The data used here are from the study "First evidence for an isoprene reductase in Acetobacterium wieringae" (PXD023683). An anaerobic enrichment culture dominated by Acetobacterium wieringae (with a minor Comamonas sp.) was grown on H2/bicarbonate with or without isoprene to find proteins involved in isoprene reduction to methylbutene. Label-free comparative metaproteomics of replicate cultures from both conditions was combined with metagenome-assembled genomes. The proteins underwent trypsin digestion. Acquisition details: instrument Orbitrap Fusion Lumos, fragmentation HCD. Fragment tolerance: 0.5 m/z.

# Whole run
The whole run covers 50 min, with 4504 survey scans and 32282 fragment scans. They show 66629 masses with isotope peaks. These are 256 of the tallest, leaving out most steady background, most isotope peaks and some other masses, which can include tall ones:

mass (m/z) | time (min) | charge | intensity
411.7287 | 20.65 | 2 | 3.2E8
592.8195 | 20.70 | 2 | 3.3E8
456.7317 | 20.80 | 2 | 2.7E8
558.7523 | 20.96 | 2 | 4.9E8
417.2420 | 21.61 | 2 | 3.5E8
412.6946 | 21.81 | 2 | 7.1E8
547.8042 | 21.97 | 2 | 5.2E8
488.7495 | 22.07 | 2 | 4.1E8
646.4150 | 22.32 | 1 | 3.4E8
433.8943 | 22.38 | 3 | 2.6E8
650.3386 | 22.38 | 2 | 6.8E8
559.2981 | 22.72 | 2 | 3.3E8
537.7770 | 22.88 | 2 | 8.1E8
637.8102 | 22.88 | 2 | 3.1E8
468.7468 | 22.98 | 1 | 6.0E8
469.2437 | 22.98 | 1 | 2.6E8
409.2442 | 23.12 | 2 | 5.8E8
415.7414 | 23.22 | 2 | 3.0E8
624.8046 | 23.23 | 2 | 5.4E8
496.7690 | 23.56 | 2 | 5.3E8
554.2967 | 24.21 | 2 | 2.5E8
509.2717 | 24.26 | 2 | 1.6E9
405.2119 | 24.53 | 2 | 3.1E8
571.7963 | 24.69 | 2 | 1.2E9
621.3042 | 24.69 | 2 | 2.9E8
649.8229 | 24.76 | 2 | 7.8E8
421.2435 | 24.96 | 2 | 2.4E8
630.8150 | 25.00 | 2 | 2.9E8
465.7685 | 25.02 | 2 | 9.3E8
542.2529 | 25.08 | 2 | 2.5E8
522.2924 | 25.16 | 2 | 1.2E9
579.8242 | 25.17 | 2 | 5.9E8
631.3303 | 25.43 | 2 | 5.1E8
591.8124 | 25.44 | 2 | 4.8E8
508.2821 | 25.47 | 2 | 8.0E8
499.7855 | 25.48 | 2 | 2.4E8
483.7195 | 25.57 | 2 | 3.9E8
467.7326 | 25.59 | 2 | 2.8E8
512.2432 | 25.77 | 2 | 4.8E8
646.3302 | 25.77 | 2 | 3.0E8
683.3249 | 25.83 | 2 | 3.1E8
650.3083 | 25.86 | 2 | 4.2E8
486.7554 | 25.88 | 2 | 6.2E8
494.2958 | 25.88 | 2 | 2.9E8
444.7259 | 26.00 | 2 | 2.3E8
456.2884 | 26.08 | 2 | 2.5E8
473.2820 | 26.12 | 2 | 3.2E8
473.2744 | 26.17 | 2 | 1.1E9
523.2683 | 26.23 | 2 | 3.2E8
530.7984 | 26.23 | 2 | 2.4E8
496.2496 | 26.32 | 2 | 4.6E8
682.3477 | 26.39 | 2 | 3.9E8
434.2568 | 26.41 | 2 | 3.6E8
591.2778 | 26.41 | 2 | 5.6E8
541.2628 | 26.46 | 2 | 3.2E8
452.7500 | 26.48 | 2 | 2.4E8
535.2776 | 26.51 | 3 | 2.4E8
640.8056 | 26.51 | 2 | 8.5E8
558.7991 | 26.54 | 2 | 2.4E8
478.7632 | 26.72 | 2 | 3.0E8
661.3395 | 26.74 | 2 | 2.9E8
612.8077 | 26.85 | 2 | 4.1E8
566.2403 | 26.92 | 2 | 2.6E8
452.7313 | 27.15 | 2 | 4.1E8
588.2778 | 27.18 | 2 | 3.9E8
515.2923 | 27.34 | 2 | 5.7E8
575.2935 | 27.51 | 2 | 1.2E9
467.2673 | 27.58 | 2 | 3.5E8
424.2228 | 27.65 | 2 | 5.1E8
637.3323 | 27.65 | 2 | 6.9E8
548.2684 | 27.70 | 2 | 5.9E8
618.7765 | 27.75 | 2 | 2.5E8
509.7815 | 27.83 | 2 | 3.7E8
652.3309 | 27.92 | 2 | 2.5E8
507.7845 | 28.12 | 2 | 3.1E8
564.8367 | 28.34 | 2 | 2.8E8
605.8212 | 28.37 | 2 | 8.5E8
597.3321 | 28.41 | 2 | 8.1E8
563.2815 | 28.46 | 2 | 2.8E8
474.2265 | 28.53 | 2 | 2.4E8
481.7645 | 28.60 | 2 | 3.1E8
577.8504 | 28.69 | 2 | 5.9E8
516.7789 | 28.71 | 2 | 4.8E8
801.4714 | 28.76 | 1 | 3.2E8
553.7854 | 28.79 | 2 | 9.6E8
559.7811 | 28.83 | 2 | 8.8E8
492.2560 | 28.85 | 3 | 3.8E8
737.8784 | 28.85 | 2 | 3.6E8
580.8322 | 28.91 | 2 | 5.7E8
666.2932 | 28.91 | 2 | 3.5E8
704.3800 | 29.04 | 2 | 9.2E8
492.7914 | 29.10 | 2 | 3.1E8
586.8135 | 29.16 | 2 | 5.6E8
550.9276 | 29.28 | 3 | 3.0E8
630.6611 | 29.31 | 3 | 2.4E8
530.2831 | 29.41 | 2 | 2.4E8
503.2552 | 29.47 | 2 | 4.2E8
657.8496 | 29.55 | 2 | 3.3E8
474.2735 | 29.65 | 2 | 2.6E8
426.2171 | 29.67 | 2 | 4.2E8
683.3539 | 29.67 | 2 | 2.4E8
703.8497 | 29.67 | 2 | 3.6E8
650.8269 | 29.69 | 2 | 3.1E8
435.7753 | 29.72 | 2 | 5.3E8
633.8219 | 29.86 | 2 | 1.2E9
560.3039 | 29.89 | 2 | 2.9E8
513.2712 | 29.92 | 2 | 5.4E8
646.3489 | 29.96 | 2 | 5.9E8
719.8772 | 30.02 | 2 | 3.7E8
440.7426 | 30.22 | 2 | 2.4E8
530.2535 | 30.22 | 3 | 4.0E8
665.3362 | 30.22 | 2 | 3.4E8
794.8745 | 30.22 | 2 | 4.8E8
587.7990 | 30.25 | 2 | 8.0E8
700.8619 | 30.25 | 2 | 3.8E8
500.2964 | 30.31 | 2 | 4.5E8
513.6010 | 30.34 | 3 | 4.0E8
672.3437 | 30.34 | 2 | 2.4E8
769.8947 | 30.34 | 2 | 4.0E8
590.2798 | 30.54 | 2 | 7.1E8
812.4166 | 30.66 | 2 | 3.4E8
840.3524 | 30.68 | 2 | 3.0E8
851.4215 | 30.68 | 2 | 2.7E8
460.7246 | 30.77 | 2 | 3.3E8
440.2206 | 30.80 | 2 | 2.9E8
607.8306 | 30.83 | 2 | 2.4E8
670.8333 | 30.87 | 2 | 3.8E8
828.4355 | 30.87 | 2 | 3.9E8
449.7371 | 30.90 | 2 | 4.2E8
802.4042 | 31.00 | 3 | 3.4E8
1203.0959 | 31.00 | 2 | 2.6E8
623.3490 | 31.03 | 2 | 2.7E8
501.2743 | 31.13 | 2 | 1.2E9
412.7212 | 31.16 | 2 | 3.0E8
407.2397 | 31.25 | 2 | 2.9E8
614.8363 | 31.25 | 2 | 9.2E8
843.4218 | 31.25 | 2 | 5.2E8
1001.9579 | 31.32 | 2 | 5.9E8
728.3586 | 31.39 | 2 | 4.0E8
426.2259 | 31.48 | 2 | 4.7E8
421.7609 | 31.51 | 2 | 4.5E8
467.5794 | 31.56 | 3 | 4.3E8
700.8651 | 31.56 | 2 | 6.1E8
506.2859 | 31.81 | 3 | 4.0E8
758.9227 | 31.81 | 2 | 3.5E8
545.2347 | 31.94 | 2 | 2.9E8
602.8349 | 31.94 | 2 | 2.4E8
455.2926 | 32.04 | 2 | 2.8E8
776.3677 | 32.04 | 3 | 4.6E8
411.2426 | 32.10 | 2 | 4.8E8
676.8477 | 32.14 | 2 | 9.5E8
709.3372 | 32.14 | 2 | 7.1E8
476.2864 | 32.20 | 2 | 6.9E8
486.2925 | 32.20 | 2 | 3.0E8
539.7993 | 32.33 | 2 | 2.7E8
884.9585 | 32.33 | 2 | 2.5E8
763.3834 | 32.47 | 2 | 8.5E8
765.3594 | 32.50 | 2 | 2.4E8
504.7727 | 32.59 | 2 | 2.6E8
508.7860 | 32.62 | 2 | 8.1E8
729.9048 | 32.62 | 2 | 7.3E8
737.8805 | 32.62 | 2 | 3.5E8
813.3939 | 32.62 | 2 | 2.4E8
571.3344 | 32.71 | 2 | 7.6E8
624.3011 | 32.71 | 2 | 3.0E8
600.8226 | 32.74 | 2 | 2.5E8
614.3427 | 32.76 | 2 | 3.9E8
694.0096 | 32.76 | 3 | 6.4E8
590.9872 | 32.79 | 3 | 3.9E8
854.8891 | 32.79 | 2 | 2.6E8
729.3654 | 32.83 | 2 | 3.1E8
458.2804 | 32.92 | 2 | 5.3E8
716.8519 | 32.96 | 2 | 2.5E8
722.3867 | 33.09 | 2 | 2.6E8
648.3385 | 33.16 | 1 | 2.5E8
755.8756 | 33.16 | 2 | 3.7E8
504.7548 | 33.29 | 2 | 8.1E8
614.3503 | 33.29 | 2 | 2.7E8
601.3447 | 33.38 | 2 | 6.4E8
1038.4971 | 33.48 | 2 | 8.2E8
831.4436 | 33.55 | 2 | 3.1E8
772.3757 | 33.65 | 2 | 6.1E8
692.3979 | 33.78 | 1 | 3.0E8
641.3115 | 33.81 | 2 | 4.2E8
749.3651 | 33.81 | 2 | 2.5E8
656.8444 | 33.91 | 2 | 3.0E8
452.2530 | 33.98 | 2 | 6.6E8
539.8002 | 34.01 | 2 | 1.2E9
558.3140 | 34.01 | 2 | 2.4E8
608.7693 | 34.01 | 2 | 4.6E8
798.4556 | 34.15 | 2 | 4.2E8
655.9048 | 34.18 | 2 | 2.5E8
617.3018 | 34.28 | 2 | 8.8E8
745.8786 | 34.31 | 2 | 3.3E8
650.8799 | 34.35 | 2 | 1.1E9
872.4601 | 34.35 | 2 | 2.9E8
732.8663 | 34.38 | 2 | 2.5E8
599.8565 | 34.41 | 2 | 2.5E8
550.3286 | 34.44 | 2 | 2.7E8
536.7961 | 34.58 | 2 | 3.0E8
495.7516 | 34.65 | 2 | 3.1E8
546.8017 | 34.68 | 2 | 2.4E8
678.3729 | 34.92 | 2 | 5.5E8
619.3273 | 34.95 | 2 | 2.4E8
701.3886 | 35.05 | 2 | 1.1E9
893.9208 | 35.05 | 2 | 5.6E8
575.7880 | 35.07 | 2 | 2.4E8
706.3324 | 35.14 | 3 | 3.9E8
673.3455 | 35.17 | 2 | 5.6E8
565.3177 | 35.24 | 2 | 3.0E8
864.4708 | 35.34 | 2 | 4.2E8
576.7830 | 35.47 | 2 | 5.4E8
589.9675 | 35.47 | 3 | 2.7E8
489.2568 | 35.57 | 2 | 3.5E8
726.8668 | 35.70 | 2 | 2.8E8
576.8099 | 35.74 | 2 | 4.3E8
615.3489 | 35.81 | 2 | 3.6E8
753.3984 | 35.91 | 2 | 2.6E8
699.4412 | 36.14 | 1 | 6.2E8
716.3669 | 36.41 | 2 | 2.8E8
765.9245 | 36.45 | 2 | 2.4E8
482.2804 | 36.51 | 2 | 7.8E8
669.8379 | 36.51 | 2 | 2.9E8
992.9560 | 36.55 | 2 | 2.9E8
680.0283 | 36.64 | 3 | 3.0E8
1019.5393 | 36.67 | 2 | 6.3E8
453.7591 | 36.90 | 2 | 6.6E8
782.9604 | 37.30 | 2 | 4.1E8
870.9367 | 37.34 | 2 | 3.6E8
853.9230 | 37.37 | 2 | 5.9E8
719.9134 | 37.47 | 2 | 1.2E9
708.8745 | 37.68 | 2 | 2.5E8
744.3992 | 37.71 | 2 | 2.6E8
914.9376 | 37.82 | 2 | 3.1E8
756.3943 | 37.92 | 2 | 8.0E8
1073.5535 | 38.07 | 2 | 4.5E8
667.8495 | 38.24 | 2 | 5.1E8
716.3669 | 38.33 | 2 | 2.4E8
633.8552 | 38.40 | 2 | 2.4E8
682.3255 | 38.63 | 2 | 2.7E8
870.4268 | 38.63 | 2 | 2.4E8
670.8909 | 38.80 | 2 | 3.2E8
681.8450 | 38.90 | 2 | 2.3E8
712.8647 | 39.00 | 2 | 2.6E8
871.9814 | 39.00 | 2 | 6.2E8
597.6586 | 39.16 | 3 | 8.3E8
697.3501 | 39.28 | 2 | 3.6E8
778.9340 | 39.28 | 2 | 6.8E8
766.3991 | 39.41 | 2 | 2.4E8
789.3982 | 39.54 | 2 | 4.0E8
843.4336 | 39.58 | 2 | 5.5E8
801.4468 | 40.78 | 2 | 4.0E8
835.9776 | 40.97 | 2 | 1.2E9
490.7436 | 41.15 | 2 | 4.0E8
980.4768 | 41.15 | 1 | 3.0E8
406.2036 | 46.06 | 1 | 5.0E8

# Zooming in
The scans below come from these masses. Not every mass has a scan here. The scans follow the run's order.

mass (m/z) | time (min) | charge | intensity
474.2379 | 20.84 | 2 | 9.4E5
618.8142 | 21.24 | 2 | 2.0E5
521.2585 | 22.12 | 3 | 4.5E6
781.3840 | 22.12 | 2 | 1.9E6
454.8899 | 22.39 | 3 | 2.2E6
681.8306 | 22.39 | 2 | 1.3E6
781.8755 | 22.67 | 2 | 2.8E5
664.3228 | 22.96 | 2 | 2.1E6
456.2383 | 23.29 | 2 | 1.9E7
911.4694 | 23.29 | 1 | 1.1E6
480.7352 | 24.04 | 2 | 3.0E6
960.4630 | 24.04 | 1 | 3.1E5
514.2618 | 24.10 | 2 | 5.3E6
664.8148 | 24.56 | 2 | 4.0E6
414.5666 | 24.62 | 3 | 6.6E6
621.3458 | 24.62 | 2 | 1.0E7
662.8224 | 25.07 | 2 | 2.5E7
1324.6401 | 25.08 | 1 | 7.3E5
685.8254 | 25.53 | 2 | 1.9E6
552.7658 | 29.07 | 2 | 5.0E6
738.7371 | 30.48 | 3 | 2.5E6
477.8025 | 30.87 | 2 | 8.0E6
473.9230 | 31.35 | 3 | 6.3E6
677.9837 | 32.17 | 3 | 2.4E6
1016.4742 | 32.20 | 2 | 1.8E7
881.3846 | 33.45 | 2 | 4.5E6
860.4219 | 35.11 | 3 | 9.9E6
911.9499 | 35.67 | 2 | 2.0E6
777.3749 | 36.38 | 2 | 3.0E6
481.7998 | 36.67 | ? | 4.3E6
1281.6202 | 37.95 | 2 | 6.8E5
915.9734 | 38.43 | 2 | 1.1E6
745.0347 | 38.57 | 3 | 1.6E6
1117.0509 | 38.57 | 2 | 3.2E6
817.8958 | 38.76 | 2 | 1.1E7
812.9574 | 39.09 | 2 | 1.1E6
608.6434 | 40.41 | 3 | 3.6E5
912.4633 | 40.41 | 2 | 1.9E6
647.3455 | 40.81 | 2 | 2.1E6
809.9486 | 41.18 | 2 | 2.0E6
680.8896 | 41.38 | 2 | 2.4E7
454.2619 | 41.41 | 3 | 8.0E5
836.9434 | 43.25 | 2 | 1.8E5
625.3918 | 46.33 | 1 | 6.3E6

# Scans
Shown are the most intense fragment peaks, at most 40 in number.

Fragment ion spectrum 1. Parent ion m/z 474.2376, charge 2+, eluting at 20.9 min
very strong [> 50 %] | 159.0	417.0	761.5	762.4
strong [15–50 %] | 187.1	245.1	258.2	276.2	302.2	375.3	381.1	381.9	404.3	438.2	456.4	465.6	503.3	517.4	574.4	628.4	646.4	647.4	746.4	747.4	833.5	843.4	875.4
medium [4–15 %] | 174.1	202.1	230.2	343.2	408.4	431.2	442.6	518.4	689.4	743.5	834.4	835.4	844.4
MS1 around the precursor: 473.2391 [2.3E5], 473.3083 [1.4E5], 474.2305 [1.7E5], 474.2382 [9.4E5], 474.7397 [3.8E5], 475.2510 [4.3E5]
Sequence: DAN[+0.9840]ELKEK (confident, 99%)
Assignments:
y6	761.5
a2	159.0
y7++	417.0
y6 13C	762.4
b2	187.1
y5	646.4
y4	517.4
y3	404.3
parent-H2O++	465.6
y2	276.2
y5-H2O	628.4
b3	302.2
y2-H2O	258.2
y5 13C	647.4
y4 13C	518.4
b4	431.2
y6-H2O	743.5

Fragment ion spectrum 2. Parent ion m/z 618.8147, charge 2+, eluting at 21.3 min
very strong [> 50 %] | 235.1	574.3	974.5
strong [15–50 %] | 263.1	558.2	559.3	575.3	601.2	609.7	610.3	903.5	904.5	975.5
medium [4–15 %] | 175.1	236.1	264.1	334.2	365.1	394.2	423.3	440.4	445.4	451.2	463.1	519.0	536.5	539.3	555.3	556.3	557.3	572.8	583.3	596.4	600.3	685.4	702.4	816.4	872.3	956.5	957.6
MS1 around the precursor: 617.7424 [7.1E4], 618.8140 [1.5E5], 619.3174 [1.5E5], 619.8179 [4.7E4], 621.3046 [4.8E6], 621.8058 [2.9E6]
Sequence: unidentified

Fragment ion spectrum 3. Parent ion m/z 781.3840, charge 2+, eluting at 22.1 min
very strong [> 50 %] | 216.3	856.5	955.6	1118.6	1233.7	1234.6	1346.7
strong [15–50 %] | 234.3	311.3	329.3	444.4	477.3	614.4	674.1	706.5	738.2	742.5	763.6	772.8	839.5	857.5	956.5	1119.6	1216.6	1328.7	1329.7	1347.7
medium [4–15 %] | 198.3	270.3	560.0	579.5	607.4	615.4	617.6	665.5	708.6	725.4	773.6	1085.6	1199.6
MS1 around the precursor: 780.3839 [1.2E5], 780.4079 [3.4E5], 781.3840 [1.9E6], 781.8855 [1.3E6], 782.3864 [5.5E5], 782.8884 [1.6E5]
Sequence: SKIDYVNQHNESK (confident, 99%)
Assignments:
y10	1233.7
y7	856.5
b2	216.3
y11	1346.7
y9	1118.6
y10 13C	1234.6
y8	955.6
y5	614.4
y11 13C	1347.7
b3	329.3
parent-H2O++	772.8
y11++	674.1
b4	444.4
y4	477.3
y9 13C	1119.6
y7 13C	857.5
b3-H2O	311.3
y11-NH3	1329.7
y10-NH3	1216.6
y8 13C	956.5
y2	234.3
b11	1328.7
y12++	738.2
y7-NH3	839.5
y6	742.5
b6	706.5
b5	607.4
y6-NH3	725.4
y10++	617.6
b9	1085.6
y9++	560.0
b10	1199.6
y5 13C	615.4
b2-H2O	198.3
a5	579.5
b12++	708.6

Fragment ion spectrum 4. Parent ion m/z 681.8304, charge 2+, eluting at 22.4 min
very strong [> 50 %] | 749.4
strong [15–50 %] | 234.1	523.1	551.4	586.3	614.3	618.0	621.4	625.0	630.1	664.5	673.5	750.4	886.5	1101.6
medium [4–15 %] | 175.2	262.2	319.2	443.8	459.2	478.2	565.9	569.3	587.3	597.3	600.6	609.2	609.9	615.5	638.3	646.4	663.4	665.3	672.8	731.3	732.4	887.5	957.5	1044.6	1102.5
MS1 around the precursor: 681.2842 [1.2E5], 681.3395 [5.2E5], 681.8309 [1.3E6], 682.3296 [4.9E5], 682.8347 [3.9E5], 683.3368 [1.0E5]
Sequence: NFGSAHPEGYRK (confident, 99%)
Assignments:
y6	749.4
y6 13C	750.4
y10	1101.6
y7	886.5
y11++	625.0
y10++	551.4
b6	614.3
a2	234.1
a6	586.3
y10 13C	1102.5
b2	262.2
y7++	443.8
y6-NH3	732.4
parent-H2O++	672.8
y9	1044.6
y7 13C	887.5
y8	957.5
b5-H2O	459.2
b6-NH3	597.3
b3	319.2
y6-H2O	731.3

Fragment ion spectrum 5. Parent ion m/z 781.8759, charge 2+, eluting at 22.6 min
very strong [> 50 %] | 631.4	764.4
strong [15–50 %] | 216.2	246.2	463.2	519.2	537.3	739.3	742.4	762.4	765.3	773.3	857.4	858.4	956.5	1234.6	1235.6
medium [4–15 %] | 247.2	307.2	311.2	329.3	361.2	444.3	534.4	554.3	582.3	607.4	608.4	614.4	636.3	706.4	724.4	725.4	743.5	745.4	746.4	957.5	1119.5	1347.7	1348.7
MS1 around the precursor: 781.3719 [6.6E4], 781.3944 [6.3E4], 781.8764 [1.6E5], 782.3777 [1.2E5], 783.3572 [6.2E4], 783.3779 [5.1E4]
Compared with scan 3, the neutral mass is about 0.98 Da heavier. Recurring here: that scan's b2, b3, b4, b5, b6, y5 and y6.
Sequence: SKIDYVN[+0.9840]QHNESK (fairly confident, 90%); SKIDYVNQ[+0.9840]HNESK (doubtful, 5%)
Too few site-determining ions to place the modification firmly.
Assignments for the first candidate:
y7	857.4
b2	216.2
y10	1234.6
y6	742.4
y7 13C	858.4
y8	956.5
y10 13C	1235.6
y5	614.4
b3	329.3
y11	1347.7
y9	1119.5
b5	607.4
y6-NH3	725.4
y11 13C	1348.7
b4	444.3
b3-H2O	311.2
y6 13C	743.5
y8 13C	957.5
y6-H2O	724.4
b6	706.4

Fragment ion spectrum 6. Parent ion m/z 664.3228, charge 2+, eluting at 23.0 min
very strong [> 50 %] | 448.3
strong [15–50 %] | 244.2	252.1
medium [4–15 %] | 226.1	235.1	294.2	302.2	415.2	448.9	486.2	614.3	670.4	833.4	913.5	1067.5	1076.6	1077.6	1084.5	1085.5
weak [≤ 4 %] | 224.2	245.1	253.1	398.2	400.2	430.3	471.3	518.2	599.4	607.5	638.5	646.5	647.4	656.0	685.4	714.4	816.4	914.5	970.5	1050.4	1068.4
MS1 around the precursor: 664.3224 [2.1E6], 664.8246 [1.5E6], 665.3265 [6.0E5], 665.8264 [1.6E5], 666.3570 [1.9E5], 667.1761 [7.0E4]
Sequence: NHYAQANGIDPK (confident, 99%)
Assignments:
y9-H2O++	448.3
y2	244.2
b2	252.1
b2-NH3	235.1
b3	415.2
y9	913.5
y10	1076.6
b10	1084.5
b10 13C	1085.5
y2-H2O	226.1
b10-NH3	1067.5
y10 13C	1077.6
b5	614.3
b4	486.2
b3-NH3	398.2
b6	685.4
b10-NH3 13C	1068.4
y7	714.4
y11++	607.5
a2	224.2
y9 13C	914.5

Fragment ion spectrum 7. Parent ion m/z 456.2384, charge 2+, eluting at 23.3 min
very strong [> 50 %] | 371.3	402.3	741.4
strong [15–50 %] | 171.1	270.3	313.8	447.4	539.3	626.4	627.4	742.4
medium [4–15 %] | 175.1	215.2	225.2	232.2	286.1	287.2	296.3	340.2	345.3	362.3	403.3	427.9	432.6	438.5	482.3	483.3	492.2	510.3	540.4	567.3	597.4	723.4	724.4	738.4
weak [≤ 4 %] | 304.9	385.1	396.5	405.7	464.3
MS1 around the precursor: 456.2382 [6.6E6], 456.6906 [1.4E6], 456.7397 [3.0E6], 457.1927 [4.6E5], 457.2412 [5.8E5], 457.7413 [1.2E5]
Sequence: GIDSHGIGR (confident, 99%)
Assignments:
y7	741.4
y4	402.3
y7++	371.3
y7 13C	742.4
y5	539.3
y6	626.4
y5++	270.3
y6++	313.8
parent-H2O++	447.4
b2	171.1
y6 13C	627.4
y4 13C	403.3
y5 13C	540.4
b3	286.1
y8++	427.9
y2	232.2
y7-H2O++	362.3
b5	510.3
y3	345.3
y1	175.1
y7-NH3	724.4
y7-H2O	723.4
b6	567.3
b5-H2O	492.2
y2-NH3	215.2

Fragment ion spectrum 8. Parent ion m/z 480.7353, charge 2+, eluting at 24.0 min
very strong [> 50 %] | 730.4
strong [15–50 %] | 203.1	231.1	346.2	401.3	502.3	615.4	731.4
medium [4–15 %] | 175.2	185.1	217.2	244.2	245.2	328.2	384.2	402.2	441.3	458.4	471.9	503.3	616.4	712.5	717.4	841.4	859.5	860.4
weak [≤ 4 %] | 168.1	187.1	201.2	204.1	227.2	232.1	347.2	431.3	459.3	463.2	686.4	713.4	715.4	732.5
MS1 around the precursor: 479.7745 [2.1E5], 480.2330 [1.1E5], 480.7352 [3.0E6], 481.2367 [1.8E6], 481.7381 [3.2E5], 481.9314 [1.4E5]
Sequence: TEDLTPER (confident, 99%)
Assignments:
y6	730.4
y6 13C	731.4
a2	203.1
y3	401.3
y4	502.3
y5	615.4
b3	346.2
b2	231.1
y5 13C	616.4
y4 13C	503.3
y7	859.5
y3-NH3	384.2
y1	175.2
b4-H2O	441.3
y3 13C	402.2
parent-H2O++	471.9
y7-H2O	841.4
y6-H2O	712.5
b3-H2O	328.2
y7 13C	860.4
a4	431.3
b4	459.3

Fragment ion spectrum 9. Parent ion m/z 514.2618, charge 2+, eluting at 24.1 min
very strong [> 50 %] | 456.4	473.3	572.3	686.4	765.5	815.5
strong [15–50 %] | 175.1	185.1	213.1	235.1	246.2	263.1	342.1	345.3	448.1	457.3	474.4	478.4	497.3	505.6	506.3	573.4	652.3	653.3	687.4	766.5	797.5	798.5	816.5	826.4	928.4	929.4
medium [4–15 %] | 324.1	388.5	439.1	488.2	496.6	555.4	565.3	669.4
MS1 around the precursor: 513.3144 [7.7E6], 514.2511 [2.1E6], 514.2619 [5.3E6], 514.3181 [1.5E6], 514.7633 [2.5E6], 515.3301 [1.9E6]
Sequence: DPENVQVAR (confident, 99%)
Assignments:
y6	686.4
y4	473.3
y7	815.5
y5	572.3
a2	185.1
y6 13C	687.4
b3	342.1
y7 13C	816.5
b2	213.1
y3	345.3
y2	246.2
y4 13C	474.4
y5 13C	573.4
y7-NH3	798.5
y7-H2O	797.5
y1	175.1
b4-NH3	439.1
y5-NH3 or b5	555.4
y6-NH3	669.4
b3-H2O	324.1

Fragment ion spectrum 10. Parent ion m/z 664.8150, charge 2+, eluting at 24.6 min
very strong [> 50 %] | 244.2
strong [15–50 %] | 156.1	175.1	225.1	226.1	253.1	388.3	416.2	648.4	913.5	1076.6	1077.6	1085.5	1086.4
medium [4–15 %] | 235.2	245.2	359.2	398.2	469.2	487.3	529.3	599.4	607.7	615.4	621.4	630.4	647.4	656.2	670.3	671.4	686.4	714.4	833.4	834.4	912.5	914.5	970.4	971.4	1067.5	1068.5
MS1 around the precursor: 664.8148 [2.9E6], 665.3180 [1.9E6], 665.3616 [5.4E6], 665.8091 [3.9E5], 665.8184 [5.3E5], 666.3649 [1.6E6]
Relative to scan 6, the neutral mass is about 0.98 Da heavier. The peaks in common include scan 6's y2, y7, y9, y10 and y11++.
Sequence: N[+0.9840]HYAQANGIDPK (confident, 98%)
Assignments:
y2	244.2
a2	225.1
b2	253.1
a3	388.3
y9	913.5
y10	1076.6
b10	1085.5
b3	416.2
y10 13C	1077.6
b10 13C	1086.4
y9 13C	914.5
b10-NH3	1068.5
b2-H2O	235.2
b4	487.3
b5	615.4
b6	686.4
b3-H2O	398.2
b10-H2O	1067.5
b9	970.4
y3	359.2
y7	714.4
y5	529.3
y11++	607.7
b4-H2O	469.2

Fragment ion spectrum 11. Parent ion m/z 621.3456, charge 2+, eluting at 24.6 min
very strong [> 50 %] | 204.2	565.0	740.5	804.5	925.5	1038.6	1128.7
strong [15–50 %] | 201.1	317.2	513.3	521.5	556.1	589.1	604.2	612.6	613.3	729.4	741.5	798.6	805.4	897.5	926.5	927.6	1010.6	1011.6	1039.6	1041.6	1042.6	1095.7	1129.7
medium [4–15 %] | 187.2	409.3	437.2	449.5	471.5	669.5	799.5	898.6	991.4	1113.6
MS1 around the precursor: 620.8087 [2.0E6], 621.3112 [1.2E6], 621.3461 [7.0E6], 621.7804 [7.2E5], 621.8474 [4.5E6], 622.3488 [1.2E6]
Sequence: LSNEERPVIGK (confident, 99%)
Assignments:
y10++	565.0
y2	204.2
b9	1038.6
b8	925.5
y10	1128.7
y9++	521.5
y9	1041.6
parent-H2O++	612.6
b9 13C	1039.6
b10	1095.7
y10 13C	1129.7
y7	798.6
y9 13C	1042.6
y8	927.6
y3	317.2
a8	897.5
b8 13C	926.5
y5	513.3
b2	201.1
b6	729.4
y6	669.5
y2-NH3	187.2
y7 13C	799.5

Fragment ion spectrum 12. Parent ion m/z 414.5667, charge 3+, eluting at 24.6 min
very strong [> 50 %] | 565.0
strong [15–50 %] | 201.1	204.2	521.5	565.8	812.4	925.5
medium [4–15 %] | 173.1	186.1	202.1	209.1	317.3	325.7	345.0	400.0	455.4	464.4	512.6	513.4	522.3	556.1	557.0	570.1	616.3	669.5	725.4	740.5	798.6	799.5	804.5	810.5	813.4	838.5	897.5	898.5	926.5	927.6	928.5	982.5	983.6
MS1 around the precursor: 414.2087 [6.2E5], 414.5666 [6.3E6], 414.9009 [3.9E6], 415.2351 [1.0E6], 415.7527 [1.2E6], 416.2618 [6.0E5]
Same neutral mass as scan 11, at another charge and at about the same time. Recurring here: scan 11's y2, y3, y5, y6, y7, y8, y9++ and y10++.
Sequence: LSNEERPVIGK (confident, 99%)
Assignments:
y10++	565.0
y2	204.2
y9++	521.5
b8	925.5
b2	201.1
y8	927.6
a2	173.1
y7	798.6
b8 13C	926.5
y5	513.4
y3	317.3
y8++	464.4
y2-H2O	186.1
y7++	400.0
y8 13C	928.5
y7 13C	799.5
y6	669.5
y8-H2O++	455.4

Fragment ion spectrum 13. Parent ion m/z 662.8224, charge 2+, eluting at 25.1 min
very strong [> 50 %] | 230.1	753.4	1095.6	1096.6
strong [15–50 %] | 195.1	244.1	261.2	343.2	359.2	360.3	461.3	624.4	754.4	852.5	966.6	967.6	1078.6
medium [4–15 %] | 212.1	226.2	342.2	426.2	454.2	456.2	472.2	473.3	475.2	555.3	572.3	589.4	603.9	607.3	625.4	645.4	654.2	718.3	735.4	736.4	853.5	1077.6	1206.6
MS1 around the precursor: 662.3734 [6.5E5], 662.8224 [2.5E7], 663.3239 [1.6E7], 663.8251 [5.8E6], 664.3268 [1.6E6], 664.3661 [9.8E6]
Sequence: TQENVEYTVNK (confident, 99%)
Assignments:
y9	1095.6
b2	230.1
y6	753.4
y9 13C	1096.6
y5	624.4
y8	966.6
y2	261.2
y4	461.3
y7	852.5
y3	360.3
y6 13C	754.4
y8 13C	967.6
b3	359.2
y9-NH3	1078.6
y2-NH3	244.1
y3-NH3	343.2
y9-H2O	1077.6
b5	572.3
y6-H2O	735.4
b2-H2O	212.1
y5 13C	625.4
y10-NH3	1206.6
y5-NH3	607.3
b4-NH3	456.2
b4	473.3
b5-NH3	555.3
y7 13C	853.5
y3-H2O or b3-NH3	342.2

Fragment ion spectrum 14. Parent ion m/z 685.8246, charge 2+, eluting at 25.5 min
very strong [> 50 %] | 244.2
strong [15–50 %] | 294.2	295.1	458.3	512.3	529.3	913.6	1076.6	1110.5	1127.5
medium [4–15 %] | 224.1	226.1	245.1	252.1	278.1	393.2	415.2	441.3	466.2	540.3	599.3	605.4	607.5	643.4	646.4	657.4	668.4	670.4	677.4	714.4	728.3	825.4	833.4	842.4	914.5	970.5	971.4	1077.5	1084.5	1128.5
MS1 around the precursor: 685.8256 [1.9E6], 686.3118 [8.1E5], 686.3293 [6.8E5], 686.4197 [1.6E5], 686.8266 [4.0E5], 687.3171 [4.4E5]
Against scan 6, this peptide measures about 43.00 Da heavier. Shared peaks include scan 6's y2, y7, y9, y10 and y11++. Moved by the same mass: scan 6's b2 to 295.1, b3 to 458.3, b5 to 657.4, b6 to 728.3, b10 to 1127.5.
Sequence: [+43.0058]-NHYAQANGIDPK (leaning, 80%)
Assignments:
y2	244.2
b2	295.1
y9	913.6
y10	1076.6
b4 or y5	529.3
b3	458.3
b4-NH3 or y5-NH3	512.3
b10-NH3	1110.5
b10	1127.5
y2-H2O	226.1
b2-NH3	278.1
b3-NH3	441.3
b5	657.4
y11++	607.5
y9 13C	914.5
y8 or b7	842.4
b10 13C	1128.5
y7	714.4
y6	643.4
y10 13C	1077.5
b6	728.3

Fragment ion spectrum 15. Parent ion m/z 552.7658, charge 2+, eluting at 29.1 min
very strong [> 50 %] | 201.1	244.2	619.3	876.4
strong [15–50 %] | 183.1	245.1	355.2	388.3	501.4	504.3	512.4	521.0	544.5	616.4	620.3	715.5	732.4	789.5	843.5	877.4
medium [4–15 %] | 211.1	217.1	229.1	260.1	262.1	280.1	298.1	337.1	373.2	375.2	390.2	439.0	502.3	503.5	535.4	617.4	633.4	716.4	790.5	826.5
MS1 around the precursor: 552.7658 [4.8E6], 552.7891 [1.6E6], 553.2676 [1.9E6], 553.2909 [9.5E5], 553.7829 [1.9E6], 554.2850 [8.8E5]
Sequence: EVSGLDEMPK (confident, 99%)
Assignments:
y8	876.4
a2	201.1
y2	244.2
y5	619.3
y8 13C	877.4
y7	789.5
y4	504.3
y6	732.4
y5 13C	620.3
b4-H2O	355.2
b2	229.1
y3	375.2
b3-H2O	298.1
y8++	439.0
y7 13C	790.5
b2-H2O	211.1
b4	373.2

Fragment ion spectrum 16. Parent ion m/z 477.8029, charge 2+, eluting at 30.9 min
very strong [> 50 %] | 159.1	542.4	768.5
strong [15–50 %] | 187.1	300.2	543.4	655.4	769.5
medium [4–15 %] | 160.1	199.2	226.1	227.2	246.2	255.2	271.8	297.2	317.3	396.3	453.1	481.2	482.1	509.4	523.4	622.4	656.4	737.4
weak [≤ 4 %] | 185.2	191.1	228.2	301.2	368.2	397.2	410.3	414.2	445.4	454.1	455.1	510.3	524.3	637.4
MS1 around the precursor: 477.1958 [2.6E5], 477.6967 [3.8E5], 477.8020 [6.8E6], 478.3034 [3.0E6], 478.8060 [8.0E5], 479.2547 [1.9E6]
Sequence: SVILPQAVK (confident, 99%)
Assignments:
y5	542.4
a2	159.1
y7	768.5
y6	655.4
y7 13C	769.5
b2	187.1
y5 13C	543.4
b3	300.2
b4-NH3	396.3
y6 13C	656.4
y3	317.3
y5++	271.8
y2	246.2
b4-NH3 13C	397.2
y4	445.4
y6-H2O	637.4

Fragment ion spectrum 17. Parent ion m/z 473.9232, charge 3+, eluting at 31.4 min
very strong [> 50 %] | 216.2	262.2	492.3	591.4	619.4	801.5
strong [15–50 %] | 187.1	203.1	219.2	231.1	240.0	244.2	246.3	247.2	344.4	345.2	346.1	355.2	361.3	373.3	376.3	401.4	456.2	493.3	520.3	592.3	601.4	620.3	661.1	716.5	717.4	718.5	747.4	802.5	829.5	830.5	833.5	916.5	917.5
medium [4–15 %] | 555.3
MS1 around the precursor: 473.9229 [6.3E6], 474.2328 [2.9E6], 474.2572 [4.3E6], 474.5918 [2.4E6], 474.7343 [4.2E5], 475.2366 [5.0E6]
Sequence: VFEKDPIVMVDK (confident, 99%)
Assignments:
y5	591.4
b5	619.4
y4	492.3
y2	262.2
y7	801.5
b6	716.5
y3	361.3
y7++	401.4
a2	219.2
b7	829.5
b5 13C	620.3
y11++	661.1
b5-H2O	601.4
b3	376.3
y5 13C	592.3
y7 13C	802.5
b7 13C	830.5
b6 13C	717.4
y4 13C	493.3
b2	247.2
y2-H2O	244.2
y8	916.5

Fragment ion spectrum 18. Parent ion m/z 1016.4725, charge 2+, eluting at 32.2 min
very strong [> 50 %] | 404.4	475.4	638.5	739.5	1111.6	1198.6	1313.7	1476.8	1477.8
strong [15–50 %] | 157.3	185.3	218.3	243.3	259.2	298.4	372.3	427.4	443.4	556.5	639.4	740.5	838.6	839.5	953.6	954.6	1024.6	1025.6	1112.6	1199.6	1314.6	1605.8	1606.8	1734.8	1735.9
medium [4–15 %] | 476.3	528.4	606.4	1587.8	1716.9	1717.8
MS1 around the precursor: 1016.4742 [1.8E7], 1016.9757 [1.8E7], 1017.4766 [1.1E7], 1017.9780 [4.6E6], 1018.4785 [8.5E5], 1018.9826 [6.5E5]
Sequence: ALIEEYDSSADVTYAGEAK (confident, 99%)
Assignments:
y13	1313.7
y14	1476.8
y12	1198.6
y7	739.5
y5	475.4
y14 13C	1477.8
y11	1111.6
y4	404.4
y6	638.5
y15	1605.8
y13 13C	1314.6
b2	185.3
y10	1024.6
y16	1734.8
y9	953.6
y8	838.6
y12 13C	1199.6
y15 13C	1606.8
y16 13C	1735.9
b3	298.4
b4	427.4
a2	157.3
y11 13C	1112.6
y7 13C	740.5
b5	556.5
y6 13C	639.4
y10 13C	1025.6
y8 13C	839.5
y2	218.3
y9 13C	954.6
y5 13C	476.3
y16-H2O	1716.9
y15-H2O	1587.8
a5	528.4

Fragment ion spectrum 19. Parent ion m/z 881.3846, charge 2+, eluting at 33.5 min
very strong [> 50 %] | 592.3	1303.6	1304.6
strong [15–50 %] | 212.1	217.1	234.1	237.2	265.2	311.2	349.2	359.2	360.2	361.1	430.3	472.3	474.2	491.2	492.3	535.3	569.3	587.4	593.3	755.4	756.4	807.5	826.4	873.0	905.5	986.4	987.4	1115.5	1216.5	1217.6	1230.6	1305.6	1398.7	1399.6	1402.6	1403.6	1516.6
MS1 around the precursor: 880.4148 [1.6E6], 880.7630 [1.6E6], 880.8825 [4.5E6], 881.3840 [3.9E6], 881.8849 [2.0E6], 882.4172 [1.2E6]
Sequence: FPNVSTEC[+57.0215]AYGWDSK picked at isotope +1 (confident, 99%)
Assignments:
y11	1303.6
y11 13C	1304.6
y5	592.3
b3	359.2
y6	755.4
y10	1216.5
y2	234.1
a4	430.3
a2 or y2-NH3	217.1
y5 13C	593.3
y10 13C	1217.6
y7	826.4
y13	1516.6
y8	986.4
y12	1402.6
y3	349.2
y14++	807.5
y4	535.3
y6 13C	756.4
y9	1115.5
y12 13C	1403.6
y8 13C	987.4

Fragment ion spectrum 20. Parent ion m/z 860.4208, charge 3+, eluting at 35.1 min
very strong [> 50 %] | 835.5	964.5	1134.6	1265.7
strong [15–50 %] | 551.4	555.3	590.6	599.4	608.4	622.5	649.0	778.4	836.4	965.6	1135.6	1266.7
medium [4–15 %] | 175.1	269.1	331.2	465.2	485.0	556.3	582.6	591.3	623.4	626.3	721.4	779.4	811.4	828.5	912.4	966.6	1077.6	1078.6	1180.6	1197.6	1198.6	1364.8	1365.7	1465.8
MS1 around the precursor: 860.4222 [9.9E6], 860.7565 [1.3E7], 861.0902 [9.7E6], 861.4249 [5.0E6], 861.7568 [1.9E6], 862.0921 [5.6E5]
Sequence: QTVNEANATGQTVMGLEGGVAGYGVR (confident, 99%)
Assignments:
y9	835.5
y12	1134.6
y10	964.5
y13	1265.7
y9 13C	836.4
y6	622.5
y12 13C	1135.6
y13 13C	1266.7
y8	778.4
y10 13C	965.6
y5	551.4
b5-NH3	555.3
b13-H2O++	649.0
b12++	608.4
b12-H2O	1197.6
b8-NH3	811.4
y6 13C	623.4
y11	1077.6
b6-NH3	626.3
y7	721.4
y14	1364.8
y19++ or b9-NH3	912.4
b8	828.5
y8 13C	779.4
y3	331.2
y15	1465.8
y11 13C	1078.6
y14 13C	1365.7
b9++	465.2
y1	175.1

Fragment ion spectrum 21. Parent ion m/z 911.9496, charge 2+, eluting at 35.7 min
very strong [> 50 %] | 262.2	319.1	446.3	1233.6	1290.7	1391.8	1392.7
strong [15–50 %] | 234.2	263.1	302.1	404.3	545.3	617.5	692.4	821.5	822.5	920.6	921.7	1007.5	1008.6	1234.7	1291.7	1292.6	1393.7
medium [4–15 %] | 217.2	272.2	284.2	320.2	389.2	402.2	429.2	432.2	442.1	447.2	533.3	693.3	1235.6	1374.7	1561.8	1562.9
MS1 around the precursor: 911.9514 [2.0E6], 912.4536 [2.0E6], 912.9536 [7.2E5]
Sequence: NFGITGPESVEFVGGNAK (confident, 99%)
Assignments:
b3	319.1
b2	262.2
y14	1391.8
y13	1290.7
y14 13C	1392.7
y5	446.3
y12	1233.6
y13 13C	1291.7
y6	545.3
y7	692.4
a2	234.2
y8	821.5
y12 13C	1234.7
y10	1007.5
y12++	617.5
a4	404.3
y9	920.6
b3-NH3	302.1
y10 13C	1008.6
y8 13C	822.5
y16	1561.8
y7 13C	693.3
y4	389.2
y5 13C	447.2
y16 13C	1562.9
b5	533.3
b4	432.2
y14-NH3	1374.7
y5-NH3	429.2

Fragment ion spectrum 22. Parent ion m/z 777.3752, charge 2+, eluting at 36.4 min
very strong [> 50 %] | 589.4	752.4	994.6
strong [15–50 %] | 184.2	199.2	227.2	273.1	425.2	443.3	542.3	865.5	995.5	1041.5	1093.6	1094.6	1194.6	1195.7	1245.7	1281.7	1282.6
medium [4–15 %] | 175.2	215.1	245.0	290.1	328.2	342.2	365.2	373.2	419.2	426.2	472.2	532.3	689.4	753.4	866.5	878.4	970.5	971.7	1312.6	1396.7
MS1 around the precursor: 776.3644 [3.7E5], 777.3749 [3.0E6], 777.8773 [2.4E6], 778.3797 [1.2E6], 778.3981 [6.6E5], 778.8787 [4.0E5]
Sequence: [+43.0058]-TGASTVELYGLEDR (fairly confident, 85%)
Assignments:
y8	994.6
y6	752.4
y5	589.4
y8 13C	995.5
y11	1281.7
y7	865.5
b3	273.1
y9	1093.6
y11 13C	1282.6
b2-H2O	184.2
y9 13C	1094.6
y10	1194.6
b6-H2O	542.3
y10 13C	1195.7
b5-H2O	443.3
y2	290.1
y6 13C	753.4
b7	689.4
y1	175.2
y3	419.2
y7 13C	866.5
b4-H2O	342.2
a3	245.0
y4	532.3

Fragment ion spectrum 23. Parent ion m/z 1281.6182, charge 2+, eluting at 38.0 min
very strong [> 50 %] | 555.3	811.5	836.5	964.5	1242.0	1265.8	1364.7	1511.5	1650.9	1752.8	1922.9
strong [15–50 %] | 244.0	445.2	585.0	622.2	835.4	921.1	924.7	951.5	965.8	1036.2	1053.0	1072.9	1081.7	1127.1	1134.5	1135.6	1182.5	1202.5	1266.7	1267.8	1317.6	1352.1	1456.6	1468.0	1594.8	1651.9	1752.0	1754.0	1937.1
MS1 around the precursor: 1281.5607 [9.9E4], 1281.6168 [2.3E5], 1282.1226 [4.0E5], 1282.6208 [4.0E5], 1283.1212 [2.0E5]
Compared with scan 20, the neutral mass is about 17.02 Da lighter. The peaks in common include that scan's y6, y9, y10, y12, y13 and y14. Moved by the same mass: that scan's b8 to 811.5.
Sequence: [-17.0265]-QTVNEANATGQTVMGLEGGVAGYGVR (fairly confident, 90%)
Assignments:
b8	811.5
y13	1265.8
b20-H2O	1922.9
b5	555.3
y17	1650.9
y10	964.5
y14	1364.7
y17 13C	1651.9
y12	1134.5
y9	835.4
y20	1937.1
y6	622.2
y18	1752.0
y13 13C	1266.7
b10-H2O	951.5

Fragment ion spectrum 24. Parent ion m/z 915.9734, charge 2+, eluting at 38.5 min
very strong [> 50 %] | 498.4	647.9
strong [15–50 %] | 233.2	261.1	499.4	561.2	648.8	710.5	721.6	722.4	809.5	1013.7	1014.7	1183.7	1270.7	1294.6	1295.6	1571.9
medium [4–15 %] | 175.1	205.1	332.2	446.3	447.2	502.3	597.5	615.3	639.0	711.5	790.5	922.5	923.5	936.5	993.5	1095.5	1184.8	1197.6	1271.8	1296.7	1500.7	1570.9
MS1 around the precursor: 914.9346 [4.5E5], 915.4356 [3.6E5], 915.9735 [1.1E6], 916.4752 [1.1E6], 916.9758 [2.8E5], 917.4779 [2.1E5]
Sequence: PYANDSGIGFVPDPIIR (confident, 99%)
Assignments:
y4	498.4
y9	1013.7
y6	710.5
y9 13C	1014.7
y7	809.5
a2	233.2
b5	561.2
b2	261.1
y4 13C	499.4
y12	1270.7
y15 13C	1571.9
y11	1183.7
y15	1570.9
y12 13C	1271.8
y6 13C	711.5
y11 13C	1184.8
b3	332.2
b4	446.3
y1	175.1

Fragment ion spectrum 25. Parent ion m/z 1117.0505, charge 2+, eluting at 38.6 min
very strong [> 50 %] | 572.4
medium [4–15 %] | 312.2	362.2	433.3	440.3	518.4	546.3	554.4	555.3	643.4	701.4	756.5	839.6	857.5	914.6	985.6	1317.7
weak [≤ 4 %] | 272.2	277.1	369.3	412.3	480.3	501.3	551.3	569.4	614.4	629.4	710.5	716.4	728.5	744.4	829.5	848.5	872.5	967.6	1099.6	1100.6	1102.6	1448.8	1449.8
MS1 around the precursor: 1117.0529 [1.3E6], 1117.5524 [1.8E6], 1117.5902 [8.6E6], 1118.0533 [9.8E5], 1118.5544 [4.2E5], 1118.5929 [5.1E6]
Sequence: GLSEAAQQMSQGDFDVAIIPR (fairly confident, 90%)
Assignments:
b10-H2O	985.6
b5-H2O	440.3
y12	1317.7
y2	272.2
y13	1448.8
b4-H2O	369.3
y5	569.4
y4-H2O	480.3
y10	1102.6
a7	629.4
a6	501.3
y5-H2O	551.3
y13 13C	1449.8

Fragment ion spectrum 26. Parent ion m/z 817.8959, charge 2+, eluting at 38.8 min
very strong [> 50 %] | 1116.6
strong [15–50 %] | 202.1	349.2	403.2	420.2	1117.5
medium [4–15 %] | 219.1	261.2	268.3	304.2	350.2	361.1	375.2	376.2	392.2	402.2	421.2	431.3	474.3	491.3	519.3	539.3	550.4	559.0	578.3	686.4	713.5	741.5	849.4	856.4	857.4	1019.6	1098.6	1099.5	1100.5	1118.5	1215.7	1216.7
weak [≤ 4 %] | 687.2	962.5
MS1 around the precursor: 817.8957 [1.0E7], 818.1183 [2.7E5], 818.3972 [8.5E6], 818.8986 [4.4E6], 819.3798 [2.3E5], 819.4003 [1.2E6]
Sequence: SNFAVPGLYFYDNK (confident, 99%)
Assignments:
y9	1116.6
y9 13C	1117.5
b3	349.2
b4	420.2
b2	202.1
b4-NH3	403.2
y5	686.4
y4	539.3
y9-NH3	1099.5
y6	849.4
b5	519.3
y10	1215.7
b4-H2O	402.2
b3 13C	350.2
y2	261.2
y8	1019.6
y9-NH3 13C	1100.5
a5	491.3
y9-H2O	1098.6
b4 13C	421.2
y9++	559.0
y3	376.2
y10 13C	1216.7
a4	392.2
y7	962.5
y5 13C	687.2

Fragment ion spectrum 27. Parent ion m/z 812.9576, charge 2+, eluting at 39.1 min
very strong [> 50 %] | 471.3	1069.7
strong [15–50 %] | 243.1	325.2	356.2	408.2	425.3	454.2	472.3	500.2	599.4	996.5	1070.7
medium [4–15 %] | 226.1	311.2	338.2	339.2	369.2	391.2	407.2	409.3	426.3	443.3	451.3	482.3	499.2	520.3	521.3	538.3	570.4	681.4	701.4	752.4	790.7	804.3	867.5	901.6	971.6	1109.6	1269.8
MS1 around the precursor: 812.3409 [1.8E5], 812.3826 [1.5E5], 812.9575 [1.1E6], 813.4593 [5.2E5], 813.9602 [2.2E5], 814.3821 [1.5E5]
Sequence: QNLSIPASIMVPNLK (confident, 99%)
Assignments:
y10	1069.7
y4	471.3
y10 13C	1070.7
y7++	408.2
b4-H2O	425.3
b2	243.1
y4 13C	472.3
b3	356.2
y4-NH3	454.2
b3-NH3	339.2
y5	570.4
y8	901.6
parent-H2O++	804.3
b2-NH3	226.1
y12	1269.8
b5-H2O	538.3
b3-H2O	338.2
b4	443.3
y6	701.4
y8++	451.3

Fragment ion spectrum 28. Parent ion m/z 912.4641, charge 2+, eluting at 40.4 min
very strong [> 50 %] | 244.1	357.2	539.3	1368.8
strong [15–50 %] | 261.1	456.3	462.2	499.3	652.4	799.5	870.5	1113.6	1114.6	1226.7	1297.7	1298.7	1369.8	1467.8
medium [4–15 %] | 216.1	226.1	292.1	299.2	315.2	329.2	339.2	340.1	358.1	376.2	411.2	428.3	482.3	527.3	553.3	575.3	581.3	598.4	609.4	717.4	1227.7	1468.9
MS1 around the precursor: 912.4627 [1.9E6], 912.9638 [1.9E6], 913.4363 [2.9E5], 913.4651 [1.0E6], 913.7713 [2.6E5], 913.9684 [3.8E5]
Sequence: NELVAAINEAFIYDNK (confident, 99%)
Assignments:
b3	357.2
b2	244.1
y12	1368.8
y4	539.3
y9	1113.6
y12 13C	1369.8
y5	652.4
y11	1297.7
y10	1226.7
y6	799.5
y13	1467.8
y2	261.1
y7	870.5
y11 13C	1298.7
y9 13C	1114.6
b4	456.3
a5	499.3
a2	216.1
y3	376.2
a4	428.3
b3 13C	358.1
b6	598.4
y13 13C	1468.9
y10 13C	1227.7
b6-NH3	581.3
b5	527.3
b2-H2O	226.1
b3-H2O	339.2
a3	329.2

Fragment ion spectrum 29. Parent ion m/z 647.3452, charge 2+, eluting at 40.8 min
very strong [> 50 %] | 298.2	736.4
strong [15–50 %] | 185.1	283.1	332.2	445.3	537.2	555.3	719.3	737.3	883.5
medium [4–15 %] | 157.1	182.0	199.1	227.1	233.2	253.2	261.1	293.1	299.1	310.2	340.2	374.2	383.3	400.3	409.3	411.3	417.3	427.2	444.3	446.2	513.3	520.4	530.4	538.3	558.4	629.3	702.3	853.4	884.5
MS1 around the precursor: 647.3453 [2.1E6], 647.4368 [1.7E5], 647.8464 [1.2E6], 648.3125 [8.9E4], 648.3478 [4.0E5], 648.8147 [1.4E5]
Sequence: IALLFPGQGSQY (confident, 99%)
Assignments:
y7	736.4
b3	298.2
y7 13C	737.3
b2	185.1
y8	883.5
y7-NH3	719.3
b4	411.3
y1	182.0
y2-NH3	293.1
a4	383.3
b5	558.4
a5	530.4
a2	157.1
y8 13C	884.5
y2	310.2

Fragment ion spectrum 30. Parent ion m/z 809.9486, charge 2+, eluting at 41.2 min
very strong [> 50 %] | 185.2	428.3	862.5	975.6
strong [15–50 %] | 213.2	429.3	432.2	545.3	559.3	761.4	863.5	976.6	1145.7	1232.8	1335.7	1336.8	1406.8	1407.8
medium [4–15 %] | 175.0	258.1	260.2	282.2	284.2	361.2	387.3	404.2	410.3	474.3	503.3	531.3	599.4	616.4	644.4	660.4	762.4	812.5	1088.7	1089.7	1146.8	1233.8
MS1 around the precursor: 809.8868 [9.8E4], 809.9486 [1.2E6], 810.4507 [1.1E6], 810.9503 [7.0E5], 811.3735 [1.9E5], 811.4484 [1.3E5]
Sequence: LVACSGLLTTTMPALK (confident, 99%)
Assignments:
y4	428.3
y8	862.5
y9	975.6
a2	185.2
y14	1406.8
b2	213.2
y14 13C	1407.8
y11	1145.7
y7	761.4
y13	1335.7
y12	1232.8
y9 13C	976.6
y8 13C	863.5
y5	559.3
y4 13C	429.3
y8++	432.2
y10++	545.3
y13 13C	1336.8
y6	660.4
b3	284.2
y11 13C	1146.8
y12 13C	1233.8
y10	1088.7
b6	531.3
b7	644.4
y7 13C	762.4
a7	616.4
y2	260.2
b5	474.3
y10 13C	1089.7
b4	387.3
a6	503.3
y4-H2O	410.3

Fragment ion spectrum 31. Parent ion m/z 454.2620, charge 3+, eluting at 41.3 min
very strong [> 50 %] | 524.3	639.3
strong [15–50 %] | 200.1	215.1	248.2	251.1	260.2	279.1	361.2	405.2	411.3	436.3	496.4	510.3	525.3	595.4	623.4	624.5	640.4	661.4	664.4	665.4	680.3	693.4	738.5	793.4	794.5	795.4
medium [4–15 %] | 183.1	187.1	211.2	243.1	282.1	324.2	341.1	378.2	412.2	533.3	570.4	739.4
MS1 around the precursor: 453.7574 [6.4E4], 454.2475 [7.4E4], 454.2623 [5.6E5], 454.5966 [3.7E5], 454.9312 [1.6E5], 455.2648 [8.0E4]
Sequence: IPIAEVVDYITK (confident, 99%)
Assignments:
y4 or b5	524.3
y5	639.3
y2	248.2
b6	623.4
y6	738.5
y5 13C	640.4
y3	361.2
a5	496.4
b3	324.2
b2	211.2
y6 13C	739.4
a2	183.1

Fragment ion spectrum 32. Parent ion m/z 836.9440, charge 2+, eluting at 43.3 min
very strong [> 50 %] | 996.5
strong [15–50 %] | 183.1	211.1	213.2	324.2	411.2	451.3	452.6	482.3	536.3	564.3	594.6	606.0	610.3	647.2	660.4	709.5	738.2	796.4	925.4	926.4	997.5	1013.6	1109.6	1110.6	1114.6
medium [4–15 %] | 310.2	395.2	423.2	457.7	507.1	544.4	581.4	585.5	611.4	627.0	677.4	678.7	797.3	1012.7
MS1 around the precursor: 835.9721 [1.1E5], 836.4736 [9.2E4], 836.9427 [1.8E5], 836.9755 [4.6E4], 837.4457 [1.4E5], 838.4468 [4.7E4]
Sequence: [-17.0265]-QELPLLAESVQATYK (confident, 99%)
Assignments:
y9	996.5
b5	564.3
y10	1109.6
b4	451.3
b6-NH3 or y12++	660.4
y8	925.4
y7	796.4
y9 13C	997.5
a5	536.3
y4	482.3
y5	610.3
y8 13C	926.4
y6	709.5
y3	411.2
y10 13C	1110.6
a2	213.2
y7 13C	797.3
y2	310.2
a4	423.2
b6	677.4

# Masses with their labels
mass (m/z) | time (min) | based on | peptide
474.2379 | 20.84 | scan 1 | DAN[+0.9840]ELKEK
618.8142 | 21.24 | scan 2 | no label
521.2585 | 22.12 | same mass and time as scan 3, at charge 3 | SKIDYVNQHNESK
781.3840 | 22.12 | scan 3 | SKIDYVNQHNESK
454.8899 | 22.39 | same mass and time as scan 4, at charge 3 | NFGSAHPEGYRK
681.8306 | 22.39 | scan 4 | NFGSAHPEGYRK
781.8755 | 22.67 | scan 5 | SKIDYVN[+0.9840]QHNESK (site uncertain)
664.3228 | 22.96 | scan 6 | NHYAQANGIDPK
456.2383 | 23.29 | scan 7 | GIDSHGIGR
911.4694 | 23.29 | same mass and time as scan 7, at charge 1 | GIDSHGIGR
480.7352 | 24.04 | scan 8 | TEDLTPER
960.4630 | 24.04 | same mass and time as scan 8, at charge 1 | TEDLTPER
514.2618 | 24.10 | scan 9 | DPENVQVAR
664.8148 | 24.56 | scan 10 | N[+0.9840]HYAQANGIDPK
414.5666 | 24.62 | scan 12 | LSNEERPVIGK
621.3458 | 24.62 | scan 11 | LSNEERPVIGK
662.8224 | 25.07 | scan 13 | TQENVEYTVNK
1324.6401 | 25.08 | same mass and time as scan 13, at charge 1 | TQENVEYTVNK
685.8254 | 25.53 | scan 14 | [+43.0058]-NHYAQANGIDPK (uncertain)
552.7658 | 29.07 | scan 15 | EVSGLDEMPK
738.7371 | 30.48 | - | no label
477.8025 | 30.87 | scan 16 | SVILPQAVK
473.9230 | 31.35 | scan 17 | VFEKDPIVMVDK
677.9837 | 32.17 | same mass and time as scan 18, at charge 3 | ALIEEYDSSADVTYAGEAK
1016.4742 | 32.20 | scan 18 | ALIEEYDSSADVTYAGEAK
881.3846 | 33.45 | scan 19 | FPNVSTEC[+57.0215]AYGWDSK picked at isotope +1
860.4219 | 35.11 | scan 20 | QTVNEANATGQTVMGLEGGVAGYGVR
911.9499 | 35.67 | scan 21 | NFGITGPESVEFVGGNAK
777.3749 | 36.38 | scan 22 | [+43.0058]-TGASTVELYGLEDR
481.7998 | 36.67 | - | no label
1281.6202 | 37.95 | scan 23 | [-17.0265]-QTVNEANATGQTVMGLEGGVAGYGVR
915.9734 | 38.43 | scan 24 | PYANDSGIGFVPDPIIR
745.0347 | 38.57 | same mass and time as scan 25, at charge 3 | GLSEAAQQMSQGDFDVAIIPR
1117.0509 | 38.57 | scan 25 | GLSEAAQQMSQGDFDVAIIPR
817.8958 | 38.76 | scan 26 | SNFAVPGLYFYDNK
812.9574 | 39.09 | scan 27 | QNLSIPASIMVPNLK
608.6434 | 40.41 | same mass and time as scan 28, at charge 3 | NELVAAINEAFIYDNK
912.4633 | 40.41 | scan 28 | NELVAAINEAFIYDNK
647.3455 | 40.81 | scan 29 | IALLFPGQGSQY
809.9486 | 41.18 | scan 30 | LVACSGLLTTTMPALK
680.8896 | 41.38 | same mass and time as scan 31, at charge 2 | IPIAEVVDYITK
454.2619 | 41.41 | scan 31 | IPIAEVVDYITK
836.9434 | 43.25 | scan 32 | [-17.0265]-QELPLLAESVQATYK
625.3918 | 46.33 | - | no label